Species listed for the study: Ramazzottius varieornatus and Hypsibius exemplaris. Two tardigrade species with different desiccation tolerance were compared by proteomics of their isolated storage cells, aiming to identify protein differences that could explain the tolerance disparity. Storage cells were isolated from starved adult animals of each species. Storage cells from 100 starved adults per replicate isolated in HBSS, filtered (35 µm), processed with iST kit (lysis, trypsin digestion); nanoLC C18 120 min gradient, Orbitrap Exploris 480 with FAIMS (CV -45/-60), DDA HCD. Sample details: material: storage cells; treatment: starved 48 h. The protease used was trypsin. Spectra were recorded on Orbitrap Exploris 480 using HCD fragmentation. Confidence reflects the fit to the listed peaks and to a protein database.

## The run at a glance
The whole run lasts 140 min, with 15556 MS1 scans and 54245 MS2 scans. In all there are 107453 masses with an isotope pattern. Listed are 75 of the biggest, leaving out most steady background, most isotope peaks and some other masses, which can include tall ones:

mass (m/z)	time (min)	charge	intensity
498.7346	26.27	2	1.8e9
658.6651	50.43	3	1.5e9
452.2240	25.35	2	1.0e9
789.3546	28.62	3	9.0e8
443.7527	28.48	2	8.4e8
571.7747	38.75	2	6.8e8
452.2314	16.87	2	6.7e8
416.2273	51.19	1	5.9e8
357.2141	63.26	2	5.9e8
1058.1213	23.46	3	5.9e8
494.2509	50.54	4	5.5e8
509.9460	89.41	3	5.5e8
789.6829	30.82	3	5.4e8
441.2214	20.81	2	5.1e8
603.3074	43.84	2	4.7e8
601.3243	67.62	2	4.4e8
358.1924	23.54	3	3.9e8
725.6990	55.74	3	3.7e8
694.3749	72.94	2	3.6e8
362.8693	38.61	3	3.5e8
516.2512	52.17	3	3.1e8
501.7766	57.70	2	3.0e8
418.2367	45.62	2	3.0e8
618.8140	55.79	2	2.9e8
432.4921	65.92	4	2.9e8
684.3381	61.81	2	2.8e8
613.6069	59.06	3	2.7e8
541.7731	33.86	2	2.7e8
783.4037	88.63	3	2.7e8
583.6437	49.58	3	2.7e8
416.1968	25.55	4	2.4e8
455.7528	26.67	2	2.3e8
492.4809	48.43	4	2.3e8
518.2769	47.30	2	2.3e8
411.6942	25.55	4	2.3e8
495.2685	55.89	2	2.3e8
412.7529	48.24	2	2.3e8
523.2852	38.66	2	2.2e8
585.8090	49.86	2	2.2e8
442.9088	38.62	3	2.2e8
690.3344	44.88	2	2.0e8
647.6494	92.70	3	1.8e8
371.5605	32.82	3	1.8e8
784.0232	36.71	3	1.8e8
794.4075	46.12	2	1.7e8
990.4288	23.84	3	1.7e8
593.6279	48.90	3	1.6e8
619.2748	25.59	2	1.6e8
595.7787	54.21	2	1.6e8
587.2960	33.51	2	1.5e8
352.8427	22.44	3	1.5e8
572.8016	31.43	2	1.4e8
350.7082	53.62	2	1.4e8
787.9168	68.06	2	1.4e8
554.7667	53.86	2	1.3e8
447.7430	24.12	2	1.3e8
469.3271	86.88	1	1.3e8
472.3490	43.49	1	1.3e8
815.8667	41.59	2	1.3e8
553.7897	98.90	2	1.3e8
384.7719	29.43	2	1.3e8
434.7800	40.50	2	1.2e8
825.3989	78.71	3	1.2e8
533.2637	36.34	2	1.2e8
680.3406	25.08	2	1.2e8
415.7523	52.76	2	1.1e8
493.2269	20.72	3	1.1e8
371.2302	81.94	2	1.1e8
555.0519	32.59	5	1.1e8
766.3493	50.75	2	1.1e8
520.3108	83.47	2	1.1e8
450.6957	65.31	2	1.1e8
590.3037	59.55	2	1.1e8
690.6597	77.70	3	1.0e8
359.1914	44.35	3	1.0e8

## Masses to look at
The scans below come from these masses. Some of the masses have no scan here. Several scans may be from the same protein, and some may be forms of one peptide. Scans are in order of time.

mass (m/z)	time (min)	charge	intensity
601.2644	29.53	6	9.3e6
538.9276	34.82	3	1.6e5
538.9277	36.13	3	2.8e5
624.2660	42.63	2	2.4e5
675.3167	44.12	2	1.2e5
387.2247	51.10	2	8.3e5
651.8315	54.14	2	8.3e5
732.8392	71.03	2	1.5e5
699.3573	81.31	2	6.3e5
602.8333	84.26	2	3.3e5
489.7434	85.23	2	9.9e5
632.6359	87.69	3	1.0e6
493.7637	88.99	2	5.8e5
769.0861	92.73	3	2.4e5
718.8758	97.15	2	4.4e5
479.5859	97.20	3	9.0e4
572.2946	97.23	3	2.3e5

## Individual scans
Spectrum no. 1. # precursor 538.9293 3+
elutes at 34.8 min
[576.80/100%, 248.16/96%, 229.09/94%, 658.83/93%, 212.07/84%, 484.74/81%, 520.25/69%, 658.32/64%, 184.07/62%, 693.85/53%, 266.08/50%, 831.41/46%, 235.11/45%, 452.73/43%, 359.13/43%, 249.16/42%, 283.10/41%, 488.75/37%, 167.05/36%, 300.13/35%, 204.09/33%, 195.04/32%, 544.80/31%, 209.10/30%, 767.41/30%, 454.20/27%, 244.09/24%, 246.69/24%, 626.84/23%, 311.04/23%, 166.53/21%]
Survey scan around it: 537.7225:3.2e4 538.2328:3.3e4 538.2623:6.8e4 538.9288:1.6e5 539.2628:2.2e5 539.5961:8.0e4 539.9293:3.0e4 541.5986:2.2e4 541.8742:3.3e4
Assigned peaks: {"y2 +TK": 248.16, "y7": 831.41, "y8++ +H": 484.74, "y9++ +A": 520.25, "y10++ +L": 576.80, "y11++ +Y": 658.32, "y12++ +A": 693.85, "b2 +NN": 229.09, "b3 +A": 300.13, "y7-CH4SO": 767.41, "y8-CH4SO++": 452.73, "y10-CH4SO++": 544.80, "b2-NH3": 212.07, "b3-NH3": 283.10, "internal-AH": 209.10, "internal-AY": 235.11, "y11++ M+1": 658.83}
Sequence: NNAYLAHAM(+15.99)HEVTK
Probability: 99%
Source protein: Aspartate aminotransferase (RvY_18960-1, A0A1D1W915)

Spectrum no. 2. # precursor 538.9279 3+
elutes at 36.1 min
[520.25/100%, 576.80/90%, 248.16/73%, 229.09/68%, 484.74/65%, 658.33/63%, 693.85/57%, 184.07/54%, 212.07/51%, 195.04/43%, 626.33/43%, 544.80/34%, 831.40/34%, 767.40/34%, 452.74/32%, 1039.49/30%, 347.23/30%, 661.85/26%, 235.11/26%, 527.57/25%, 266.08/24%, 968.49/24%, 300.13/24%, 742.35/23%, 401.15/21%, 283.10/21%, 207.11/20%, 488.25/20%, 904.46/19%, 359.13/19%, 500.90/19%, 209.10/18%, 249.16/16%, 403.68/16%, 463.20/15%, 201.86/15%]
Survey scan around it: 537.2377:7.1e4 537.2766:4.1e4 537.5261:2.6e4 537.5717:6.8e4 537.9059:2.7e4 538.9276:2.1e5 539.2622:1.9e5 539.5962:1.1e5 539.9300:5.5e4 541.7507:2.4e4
Same precursor as scan 1. The peaks in common include scan 1's b3, y2, y7, y8++, y9++, y10++, y11++ and y12++.
Assigned peaks: {"y2 +TK": 248.16, "y3 +V": 347.23, "y7": 831.40, "y8++ +H": 484.74, "y9 +A": 1039.49, "y9++": 520.25, "y10++ +L": 576.80, "y11++ +Y": 658.33, "y12++ +A": 693.85, "b2 +NN": 229.09, "b3 +A": 300.13, "b4 +Y": 463.20, "y6-H2O": 742.35, "y7-CH4SO": 767.40, "y8-CH4SO++": 452.74, "y9-CH4SO++": 488.25, "y10-CH4SO++": 544.80, "y11-CH4SO++": 626.33, "b2-NH3": 212.07, "b3-NH3": 283.10, "internal-AY-CO": 207.11, "internal-AH": 209.10, "internal-AY": 235.11}
Sequence: NNAYLAHAM(+15.99)HEVTK
Probability: 99%
Source protein: Aspartate aminotransferase (RvY_18960-1, A0A1D1W915)

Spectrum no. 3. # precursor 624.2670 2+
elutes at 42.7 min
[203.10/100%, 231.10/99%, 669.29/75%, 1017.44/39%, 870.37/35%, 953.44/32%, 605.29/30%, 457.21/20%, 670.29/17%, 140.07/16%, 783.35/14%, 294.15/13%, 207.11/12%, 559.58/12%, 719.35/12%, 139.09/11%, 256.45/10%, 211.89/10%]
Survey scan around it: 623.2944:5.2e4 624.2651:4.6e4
Assigned peaks: {"y2 +M(+15.99)K": 294.15, "y3 +Y": 457.21, "y5 +PD": 669.29, "y6 +N": 783.35, "y7 +S": 870.37, "y8 +F": 1017.44, "b2 +TE": 231.10, "y5-CH4SO": 605.29, "y8-CH4SO": 953.44, "a2": 203.10}
Sequence: TEFSNPDYM(+15.99)K
Probability: 99%
Source protein: Phosphatidylinositol transfer protein N-terminal domain-containing protein (RvY_06711-1, A0A1D1V4X3)

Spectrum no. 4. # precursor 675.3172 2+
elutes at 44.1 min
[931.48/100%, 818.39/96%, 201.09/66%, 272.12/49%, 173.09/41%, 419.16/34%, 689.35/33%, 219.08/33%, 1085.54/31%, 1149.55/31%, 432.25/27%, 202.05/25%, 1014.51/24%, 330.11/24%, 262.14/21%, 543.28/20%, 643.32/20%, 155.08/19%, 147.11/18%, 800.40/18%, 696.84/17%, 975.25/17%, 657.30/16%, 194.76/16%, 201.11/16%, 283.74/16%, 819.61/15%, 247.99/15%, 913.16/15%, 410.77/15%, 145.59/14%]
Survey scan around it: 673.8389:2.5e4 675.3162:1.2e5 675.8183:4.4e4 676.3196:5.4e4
Assigned peaks: {"y1 +K": 147.11, "y2 +D": 262.14, "y4 +GL": 432.25, "y6 +EQ": 689.35, "y7 +E": 818.39, "y8 +I": 931.48, "y10 +AM(+15.99)": 1149.55, "b2 +AE": 201.09, "b3 +A": 272.12, "b4 +M(+15.99)": 419.16, "y5-NH3": 543.28, "y9-CH4SO": 1014.51, "y10-CH4SO": 1085.54, "a2": 173.09, "prec-CH4SO++": 643.32, "internal-AM(+15.99)": 219.08}
Sequence: AEAM(+15.99)IEEQGLDK
Probability: 99%
Source protein: Aspartate aminotransferase (RvY_18960-1, A0A1D1W915)

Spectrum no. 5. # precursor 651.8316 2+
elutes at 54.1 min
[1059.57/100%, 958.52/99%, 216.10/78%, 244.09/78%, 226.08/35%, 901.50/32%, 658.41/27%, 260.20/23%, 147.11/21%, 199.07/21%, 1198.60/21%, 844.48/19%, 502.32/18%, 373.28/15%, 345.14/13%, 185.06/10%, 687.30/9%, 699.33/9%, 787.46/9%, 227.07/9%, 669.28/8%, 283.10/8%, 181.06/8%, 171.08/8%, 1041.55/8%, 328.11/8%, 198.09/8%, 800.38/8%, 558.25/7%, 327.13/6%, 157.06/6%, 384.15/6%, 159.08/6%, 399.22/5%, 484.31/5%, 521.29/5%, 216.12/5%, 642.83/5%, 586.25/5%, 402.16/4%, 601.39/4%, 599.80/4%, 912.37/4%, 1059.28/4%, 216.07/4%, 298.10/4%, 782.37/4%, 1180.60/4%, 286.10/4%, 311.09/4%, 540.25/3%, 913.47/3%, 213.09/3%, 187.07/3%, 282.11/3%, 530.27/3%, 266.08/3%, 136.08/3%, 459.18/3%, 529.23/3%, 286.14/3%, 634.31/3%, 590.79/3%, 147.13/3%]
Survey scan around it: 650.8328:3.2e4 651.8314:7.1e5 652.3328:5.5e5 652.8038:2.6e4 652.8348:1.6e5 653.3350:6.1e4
Assigned peaks: {"y1 +K": 147.11, "y2 +L": 260.20, "y3 +I": 373.28, "y4 +E": 502.32, "y5 +V": 601.39, "y6 +G": 658.41, "y7 +E": 787.46, "y8 +G": 844.48, "y9 +G": 901.50, "y10 +G": 958.52, "y11 +T": 1059.57, "b2 +NE": 244.09, "b3 +T": 345.14, "b4 +G": 402.16, "b5 +G": 459.18, "y4-H2O": 484.31, "y11-H2O": 1041.55, "y11-H2O++": 521.29, "b2-H2O": 226.08, "b2-NH3": 227.07, "b3-H2O": 327.13, "b3-NH3": 328.11, "b4-H2O": 384.15, "b10-H2O": 912.37, "a2": 216.10, "internal-TG": 159.08, "internal-GE": 187.07, "internal-EGV": 286.14, "internal-GVEI": 399.22}
Sequence: NETGGGEGVEILK
Probability: 99%
Source protein: Phosphatidylinositol transfer protein N-terminal domain-containing protein (RvY_06711-1, A0A1D1V4X3)

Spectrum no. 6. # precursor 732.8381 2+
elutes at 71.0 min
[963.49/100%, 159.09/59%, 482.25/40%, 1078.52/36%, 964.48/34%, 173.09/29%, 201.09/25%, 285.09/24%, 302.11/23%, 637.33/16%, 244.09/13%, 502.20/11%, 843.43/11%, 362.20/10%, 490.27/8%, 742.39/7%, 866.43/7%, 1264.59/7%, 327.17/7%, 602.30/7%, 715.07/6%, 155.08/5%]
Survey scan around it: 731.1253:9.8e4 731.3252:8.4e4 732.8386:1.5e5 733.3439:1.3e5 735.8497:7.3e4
Assigned peaks: {"y3 +SQK": 362.20, "y4 +Q": 490.27, "y5 +F": 637.33, "y7 +TQ": 866.43, "y8 +P": 963.49, "y8++": 482.25, "y9 +D": 1078.52, "y10 +W": 1264.59, "b2 +AE": 201.09, "b4 +WD": 502.20, "a2": 173.09, "internal-WD": 302.11, "internal-PTQ": 327.17, "internal-PTQFQ": 602.30, "imm(W)": 159.09}
Sequence: AEWDPTQFQSQK
Probability: 99%
Source protein: Phosphatidylinositol transfer protein N-terminal domain-containing protein (RvY_06711-1, A0A1D1V4X3)

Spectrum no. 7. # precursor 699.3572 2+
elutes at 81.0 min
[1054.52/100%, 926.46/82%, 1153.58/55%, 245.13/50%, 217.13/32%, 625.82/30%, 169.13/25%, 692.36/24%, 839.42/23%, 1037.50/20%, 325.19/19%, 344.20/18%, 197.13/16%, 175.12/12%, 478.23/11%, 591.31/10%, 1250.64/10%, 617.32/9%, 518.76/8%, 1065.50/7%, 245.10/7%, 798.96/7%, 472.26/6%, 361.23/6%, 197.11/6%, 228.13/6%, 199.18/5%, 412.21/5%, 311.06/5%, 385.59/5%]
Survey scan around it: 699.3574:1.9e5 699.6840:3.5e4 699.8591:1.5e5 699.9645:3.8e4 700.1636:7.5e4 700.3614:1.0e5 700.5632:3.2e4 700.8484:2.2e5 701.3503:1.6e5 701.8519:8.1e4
Assigned peaks: {"y1 +R": 175.12, "y4 +STD": 478.23, "y5 +I": 591.31, "y6 +T": 692.36, "y7 +F": 839.42, "y8 +S": 926.46, "y9 +Q": 1054.52, "y10 +V": 1153.58, "y11 +P": 1250.64, "y11++": 625.82, "b2 +FP": 245.13, "b3 +V": 344.20, "b4 +Q": 472.26, "y9-NH3": 1037.50, "y9-H2O++": 518.76, "a2": 217.13, "internal-PV-CO": 169.13, "internal-PV": 197.13, "internal-VQ": 228.13, "internal-PVQ": 325.19}
Sequence: FPVQSFTISTDR
Probability: 99%
Source protein: Cyclase (RvY_04109-1, A0A1D1UZR9)

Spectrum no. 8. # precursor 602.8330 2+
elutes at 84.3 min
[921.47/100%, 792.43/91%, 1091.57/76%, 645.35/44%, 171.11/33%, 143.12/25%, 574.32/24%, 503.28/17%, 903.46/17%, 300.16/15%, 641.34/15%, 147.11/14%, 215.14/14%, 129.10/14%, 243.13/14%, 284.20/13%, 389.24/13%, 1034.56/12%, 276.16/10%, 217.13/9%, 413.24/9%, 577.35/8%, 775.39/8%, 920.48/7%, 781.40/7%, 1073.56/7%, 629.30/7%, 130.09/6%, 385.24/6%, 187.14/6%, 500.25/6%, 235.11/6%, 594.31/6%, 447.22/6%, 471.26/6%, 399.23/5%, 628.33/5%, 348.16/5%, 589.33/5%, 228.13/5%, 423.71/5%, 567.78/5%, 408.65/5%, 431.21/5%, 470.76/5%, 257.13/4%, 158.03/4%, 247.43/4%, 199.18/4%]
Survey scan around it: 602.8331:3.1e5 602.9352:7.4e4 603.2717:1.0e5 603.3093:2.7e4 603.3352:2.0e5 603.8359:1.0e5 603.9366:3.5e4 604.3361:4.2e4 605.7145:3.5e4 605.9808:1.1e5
Assigned peaks: {"y1 +K": 147.11, "y2 +E": 276.16, "y3 +L": 389.24, "y4 +N": 503.28, "y5 +A": 574.32, "y6 +A": 645.35, "y7 +F": 792.43, "y8 +E": 921.47, "y9 +I": 1034.56, "y10 +G": 1091.57, "b2 +IG": 171.11, "b3 +I": 284.20, "b4 +E": 413.24, "y1-H2O": 129.10, "y1-NH3": 130.09, "y6-NH3": 628.33, "y7-NH3": 775.39, "y8-H2O": 903.46, "y10-H2O": 1073.56, "a2": 143.12, "a4": 385.24, "internal-IE-CO": 215.14, "internal-NL": 228.13, "internal-IE": 243.13, "internal-AAN": 257.13, "internal-GIE": 300.16, "internal-EFA": 348.16, "internal-GIEF": 447.22}
Sequence: IGIEFAANLEK
Probability: 99%
Source protein: Cyclase (RvY_04109-1, A0A1D1UZR9)

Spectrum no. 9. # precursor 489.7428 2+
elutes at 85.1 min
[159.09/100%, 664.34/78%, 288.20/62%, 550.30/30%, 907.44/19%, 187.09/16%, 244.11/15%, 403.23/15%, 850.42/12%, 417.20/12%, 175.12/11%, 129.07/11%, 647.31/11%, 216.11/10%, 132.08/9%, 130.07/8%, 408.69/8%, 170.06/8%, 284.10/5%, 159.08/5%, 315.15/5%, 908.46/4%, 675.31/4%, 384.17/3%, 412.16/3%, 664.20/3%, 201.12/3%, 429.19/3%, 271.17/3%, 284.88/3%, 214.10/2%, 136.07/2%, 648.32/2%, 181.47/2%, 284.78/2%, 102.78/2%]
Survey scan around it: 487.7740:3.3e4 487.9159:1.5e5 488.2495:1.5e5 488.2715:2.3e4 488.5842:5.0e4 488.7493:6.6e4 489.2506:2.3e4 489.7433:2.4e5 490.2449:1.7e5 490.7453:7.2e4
Assigned peaks: {"y1 +R": 175.12, "y2 +L": 288.20, "y3 +D": 403.23, "y4 +F": 550.30, "y5 +N": 664.34, "y6 +W": 850.42, "y7 +G": 907.44, "b2 +AG": 129.07, "b3 +W": 315.15, "b4 +N": 429.19, "y2-NH3": 271.17, "y5-NH3": 647.31, "y6-NH3++": 417.20, "b4-NH3": 412.16, "internal-GW-CO": 216.11, "internal-GW": 244.11, "imm(W)": 159.09}
Sequence: AGWNFDLR
Probability: 99%
Source protein: Cyclase (RvY_04109-1, A0A1D1UZR9)

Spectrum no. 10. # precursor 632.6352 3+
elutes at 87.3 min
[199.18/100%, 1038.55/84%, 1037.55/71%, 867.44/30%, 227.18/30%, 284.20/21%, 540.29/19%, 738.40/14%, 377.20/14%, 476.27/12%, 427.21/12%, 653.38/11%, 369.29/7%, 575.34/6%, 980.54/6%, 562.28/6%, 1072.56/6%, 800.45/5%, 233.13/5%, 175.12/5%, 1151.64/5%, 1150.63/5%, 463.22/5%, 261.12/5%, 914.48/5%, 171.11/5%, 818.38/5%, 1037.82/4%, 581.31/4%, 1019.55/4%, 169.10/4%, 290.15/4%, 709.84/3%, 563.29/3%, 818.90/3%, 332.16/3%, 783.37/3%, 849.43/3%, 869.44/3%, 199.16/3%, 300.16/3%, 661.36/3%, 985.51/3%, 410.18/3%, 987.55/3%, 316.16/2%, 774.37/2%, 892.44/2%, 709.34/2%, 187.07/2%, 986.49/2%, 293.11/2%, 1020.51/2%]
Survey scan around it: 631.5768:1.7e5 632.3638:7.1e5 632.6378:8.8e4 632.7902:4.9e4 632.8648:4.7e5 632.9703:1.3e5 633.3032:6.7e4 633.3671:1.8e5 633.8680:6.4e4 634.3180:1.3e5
Assigned peaks: {"y1 +R": 175.12, "y2 +D": 290.15, "y3 +H": 427.21, "y4 +I": 540.29, "y5 +L": 653.38, "y6 +F": 800.45, "y7 +N": 914.48, "y8 +A": 985.51, "y9 +S": 1072.56, "y12++ +SEE": 709.34, "y14++ +AF": 818.38, "b2 +YP": 261.12, "b3 +A": 332.16, "y3-NH3": 410.18, "y13-NH3++": 774.37, "a2": 233.13, "y12++ M+1": 709.84}
Sequence: YPAFSEESANFLIHDR
Probability: 99%
Source protein: Cyclase (RvY_04109-1, A0A1D1UZR9)
Likely co-fragmented peptide: LIGIEYVVTEK/2 at m/z 632.36, with b2 227.18, b3 284.20, y3 377.20, y4 476.27, y5 575.34, y6 738.40, y7 867.44, y9 1037.55

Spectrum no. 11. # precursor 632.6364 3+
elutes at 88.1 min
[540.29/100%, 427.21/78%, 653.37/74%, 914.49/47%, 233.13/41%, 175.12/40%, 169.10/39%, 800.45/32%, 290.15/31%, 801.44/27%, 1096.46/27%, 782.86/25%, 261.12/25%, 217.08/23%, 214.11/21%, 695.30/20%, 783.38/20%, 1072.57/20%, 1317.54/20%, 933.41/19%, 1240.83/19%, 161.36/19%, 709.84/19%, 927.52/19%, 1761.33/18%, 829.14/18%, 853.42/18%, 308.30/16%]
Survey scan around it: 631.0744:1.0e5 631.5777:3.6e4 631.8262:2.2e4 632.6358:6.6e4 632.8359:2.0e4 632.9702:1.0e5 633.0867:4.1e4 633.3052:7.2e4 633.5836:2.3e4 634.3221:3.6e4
The same precursor as scan 10. The peaks in common include scan 10's y1, y2, y3, y4, y5, y6, y7 and y9.
Assigned peaks: {"y1 +R": 175.12, "y2 +D": 290.15, "y3 +H": 427.21, "y3++": 214.11, "y4 +I": 540.29, "y5 +L": 653.37, "y6 +F": 800.45, "y7 +N": 914.49, "y9 +SA": 1072.57, "y13++": 782.86, "b2 +YP": 261.12, "b6": 695.30, "b10": 1096.46, "a2": 233.13, "internal-PA": 169.10, "internal-SE": 217.08}
Sequence: YPAFSEESANFLIHDR
Probability: 99%
Source protein: Cyclase (RvY_04109-1, A0A1D1UZR9)

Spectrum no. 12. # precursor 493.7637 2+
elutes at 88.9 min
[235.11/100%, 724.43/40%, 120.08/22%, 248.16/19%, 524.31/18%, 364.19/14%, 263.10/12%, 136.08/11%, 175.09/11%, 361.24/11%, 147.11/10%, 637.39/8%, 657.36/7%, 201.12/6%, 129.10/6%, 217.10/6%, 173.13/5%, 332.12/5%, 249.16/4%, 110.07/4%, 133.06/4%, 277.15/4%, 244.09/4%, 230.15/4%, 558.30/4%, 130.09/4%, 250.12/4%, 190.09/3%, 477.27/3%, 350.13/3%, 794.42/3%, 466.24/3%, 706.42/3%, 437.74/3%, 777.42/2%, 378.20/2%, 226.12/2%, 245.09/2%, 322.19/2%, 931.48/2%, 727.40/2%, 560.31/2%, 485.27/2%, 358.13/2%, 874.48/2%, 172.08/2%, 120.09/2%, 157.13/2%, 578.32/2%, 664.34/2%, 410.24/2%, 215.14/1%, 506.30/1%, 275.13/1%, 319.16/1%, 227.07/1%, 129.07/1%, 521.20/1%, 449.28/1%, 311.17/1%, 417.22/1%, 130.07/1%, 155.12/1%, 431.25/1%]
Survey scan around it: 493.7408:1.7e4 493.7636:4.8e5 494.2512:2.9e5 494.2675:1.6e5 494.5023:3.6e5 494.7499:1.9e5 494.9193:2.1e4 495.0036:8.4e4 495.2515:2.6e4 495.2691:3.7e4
Assigned peaks: {"y1 +K": 147.11, "y2 +T": 248.16, "y3 +L": 361.24, "y4 +Y": 524.31, "y5 +I": 637.39, "y6 +S": 724.43, "b2 +DF": 263.10, "b3 +S": 350.13, "y1-H2O": 129.10, "y1-NH3": 130.09, "y2-H2O": 230.15, "y4-H2O": 506.30, "y6-H2O": 706.42, "b2-H2O": 245.09, "b3-H2O": 332.12, "a2": 235.11, "internal-SI-CO": 173.13, "internal-SI": 201.12, "internal-LT": 215.14, "internal-IY-CO": 249.16, "internal-IY": 277.15, "internal-SIY": 364.19, "internal-YLT": 378.20, "internal-SIYL": 477.27, "imm(F)": 120.08, "imm(Y)": 136.08}
Sequence: DFSIYLTK
Probability: 99%
Source protein: Aspartate aminotransferase (RvY_18960-1, A0A1D1W915)
Likely co-fragmented peptide: DQNYPGAIAIHHPNVAEK/4 at m/z 494.25, with b2 244.09, b3 358.13, b4 521.20, y5 560.31, y6 657.36, y7 794.42, y8 931.48

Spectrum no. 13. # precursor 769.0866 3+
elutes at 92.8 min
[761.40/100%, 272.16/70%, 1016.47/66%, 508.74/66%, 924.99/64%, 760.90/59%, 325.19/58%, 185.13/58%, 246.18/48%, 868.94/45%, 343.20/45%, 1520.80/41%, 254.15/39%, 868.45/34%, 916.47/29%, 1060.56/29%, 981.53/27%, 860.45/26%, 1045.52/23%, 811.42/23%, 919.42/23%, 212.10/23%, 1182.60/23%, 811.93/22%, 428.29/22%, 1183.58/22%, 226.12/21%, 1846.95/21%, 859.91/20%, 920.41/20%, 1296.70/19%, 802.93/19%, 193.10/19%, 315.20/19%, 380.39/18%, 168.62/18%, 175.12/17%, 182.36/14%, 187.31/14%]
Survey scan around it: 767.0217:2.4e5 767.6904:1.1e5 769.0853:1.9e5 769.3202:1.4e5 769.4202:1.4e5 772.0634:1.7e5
Assigned peaks: {"y2 +VK": 246.18, "y8": 1045.52, "y9 +H": 1182.60, "y12 +PQL": 1520.80, "y12++": 760.90, "y13++ +T": 811.42, "y14++ +N": 868.45, "y15++ +L": 924.99, "y16++ +I": 981.53, "y18++ +SA": 1060.56, "b2 +LA": 185.13, "b3 +S": 272.16, "b4 +A": 343.20, "y15-NH3++": 916.47, "b3-H2O": 254.15, "b4-H2O": 325.19, "a4": 315.20, "internal-PQ": 226.12, "y12++ M+1": 761.40, "y14++ M+1": 868.94}
Sequence: LASAILNTPQLHQEWLQDVK as its M+1 isotope
Probability: 99%
Source protein: Aspartate aminotransferase (RvY_18960-1, A0A1D1W915)

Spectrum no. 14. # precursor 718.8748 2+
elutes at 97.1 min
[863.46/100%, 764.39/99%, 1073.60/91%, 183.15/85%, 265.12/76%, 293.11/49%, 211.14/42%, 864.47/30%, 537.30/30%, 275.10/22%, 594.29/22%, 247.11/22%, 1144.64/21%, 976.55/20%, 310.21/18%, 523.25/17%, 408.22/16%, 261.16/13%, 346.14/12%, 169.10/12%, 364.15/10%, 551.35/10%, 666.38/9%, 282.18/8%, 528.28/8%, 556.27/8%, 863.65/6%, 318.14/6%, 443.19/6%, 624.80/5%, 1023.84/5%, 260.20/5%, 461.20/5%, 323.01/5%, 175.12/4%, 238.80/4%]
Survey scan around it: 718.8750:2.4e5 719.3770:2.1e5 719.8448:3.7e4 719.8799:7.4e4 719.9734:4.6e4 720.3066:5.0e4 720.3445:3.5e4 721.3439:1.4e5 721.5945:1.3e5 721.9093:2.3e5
Assigned peaks: {"y2 +NK": 261.16, "y3 +F": 408.22, "y4 +D": 523.25, "y5 +A": 594.29, "y7 +GL": 764.39, "y8 +V": 863.46, "y9 +I": 976.55, "y10 +P": 1073.60, "y10++": 537.30, "y11 +A": 1144.64, "b2 +EY": 293.11, "b3 +A": 364.15, "b4 +P": 461.20, "b2-H2O": 275.10, "b3-H2O": 346.14, "b4-H2O": 443.19, "b5-H2O": 556.27, "a2": 265.12, "internal-AP": 169.10, "internal-PI-CO": 183.15, "internal-PI": 211.14, "internal-API": 282.18, "internal-PIV": 310.21, "internal-PIVGLA": 551.35}
Sequence: EYAPIVGLADFNK
Probability: 99%
Source protein: Aspartate aminotransferase (RvY_18960-1, A0A1D1W915)

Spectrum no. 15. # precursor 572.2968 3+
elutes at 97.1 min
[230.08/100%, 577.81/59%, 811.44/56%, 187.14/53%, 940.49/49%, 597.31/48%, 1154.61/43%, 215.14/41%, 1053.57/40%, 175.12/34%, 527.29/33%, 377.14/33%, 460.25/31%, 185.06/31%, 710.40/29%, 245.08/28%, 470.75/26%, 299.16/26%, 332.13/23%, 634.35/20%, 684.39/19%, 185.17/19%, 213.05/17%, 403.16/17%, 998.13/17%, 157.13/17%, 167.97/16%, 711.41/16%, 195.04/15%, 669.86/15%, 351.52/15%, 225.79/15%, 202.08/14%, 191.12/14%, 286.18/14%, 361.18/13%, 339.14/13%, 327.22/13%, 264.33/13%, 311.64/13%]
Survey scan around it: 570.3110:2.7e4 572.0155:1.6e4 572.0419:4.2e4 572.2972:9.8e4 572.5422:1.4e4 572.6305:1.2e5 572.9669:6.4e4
Assigned peaks: {"y1 +R": 175.12, "y3 +AD": 361.18, "y4 +V": 460.25, "y5 +H": 597.31, "y5++": 299.16, "y6 +L": 710.40, "y7 +T": 811.44, "y8 +E": 940.49, "y8++": 470.75, "y9 +L": 1053.57, "y9++": 527.29, "y10 +T": 1154.61, "y10++": 577.81, "y11++ +I": 634.35, "b2 +DN": 230.08, "b3 +F": 377.14, "b2-NH3": 213.05, "a2": 202.08, "internal-IT-CO": 187.14, "internal-IT": 215.14, "internal-AIT": 286.18}
Sequence: DNFAITLETLHVADR
Probability: 99%
Source protein: Phosphatidylinositol transfer protein N-terminal domain-containing protein (RvY_06711-1, A0A1D1V4X3)

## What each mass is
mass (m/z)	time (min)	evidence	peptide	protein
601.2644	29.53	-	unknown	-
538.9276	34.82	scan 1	NNAYLAHAM(+15.99)HEVTK	Aspartate aminotransferase (A0A1D1W915)
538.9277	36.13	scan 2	NNAYLAHAM(+15.99)HEVTK	Aspartate aminotransferase (A0A1D1W915)
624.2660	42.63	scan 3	TEFSNPDYM(+15.99)K	Phosphatidylinositol transfer protein N-terminal domain-containing protein (A0A1D1V4X3)
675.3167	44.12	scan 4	AEAM(+15.99)IEEQGLDK	Aspartate aminotransferase (A0A1D1W915)
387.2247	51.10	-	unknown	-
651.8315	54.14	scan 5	NETGGGEGVEILK	Phosphatidylinositol transfer protein N-terminal domain-containing protein (A0A1D1V4X3)
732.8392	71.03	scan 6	AEWDPTQFQSQK	Phosphatidylinositol transfer protein N-terminal domain-containing protein (A0A1D1V4X3)
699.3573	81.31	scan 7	FPVQSFTISTDR	Cyclase (A0A1D1UZR9)
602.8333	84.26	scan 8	IGIEFAANLEK	Cyclase (A0A1D1UZR9)
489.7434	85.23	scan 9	AGWNFDLR	Cyclase (A0A1D1UZR9)
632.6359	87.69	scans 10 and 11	YPAFSEESANFLIHDR	Cyclase (A0A1D1UZR9)
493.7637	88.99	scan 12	DFSIYLTK	Aspartate aminotransferase (A0A1D1W915)
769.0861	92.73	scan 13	LASAILNTPQLHQEWLQDVK as its M+1 isotope	Aspartate aminotransferase (A0A1D1W915)
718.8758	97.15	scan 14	EYAPIVGLADFNK	Aspartate aminotransferase (A0A1D1W915)
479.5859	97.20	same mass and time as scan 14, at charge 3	EYAPIVGLADFNK	Aspartate aminotransferase (A0A1D1W915)
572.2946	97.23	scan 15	DNFAITLETLHVADR	Phosphatidylinositol transfer protein N-terminal domain-containing protein (A0A1D1V4X3)

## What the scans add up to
- Scans 1, 2, 4, 12, 13 and 14: 5 peptides of Aspartate aminotransferase (RvY_18960-1, A0A1D1W915). These scans cover residues 107-131, 350-369, 421-428 and 441-454 of its 454 residues.
- Scans 3, 5, 6 and 15: 4 peptides of Phosphatidylinositol transfer protein N-terminal domain-containing protein (RvY_06711-1, A0A1D1V4X3). These scans cover residues 31-43, 101-125 and 161-172 of its 272 residues.
- Scans 7, 8, 9, 10 and 11: 4 peptides of Cyclase (RvY_04109-1, A0A1D1UZR9). These scans cover residues 22-33, 54-61, 181-196 and 229-239 of its 281 residues.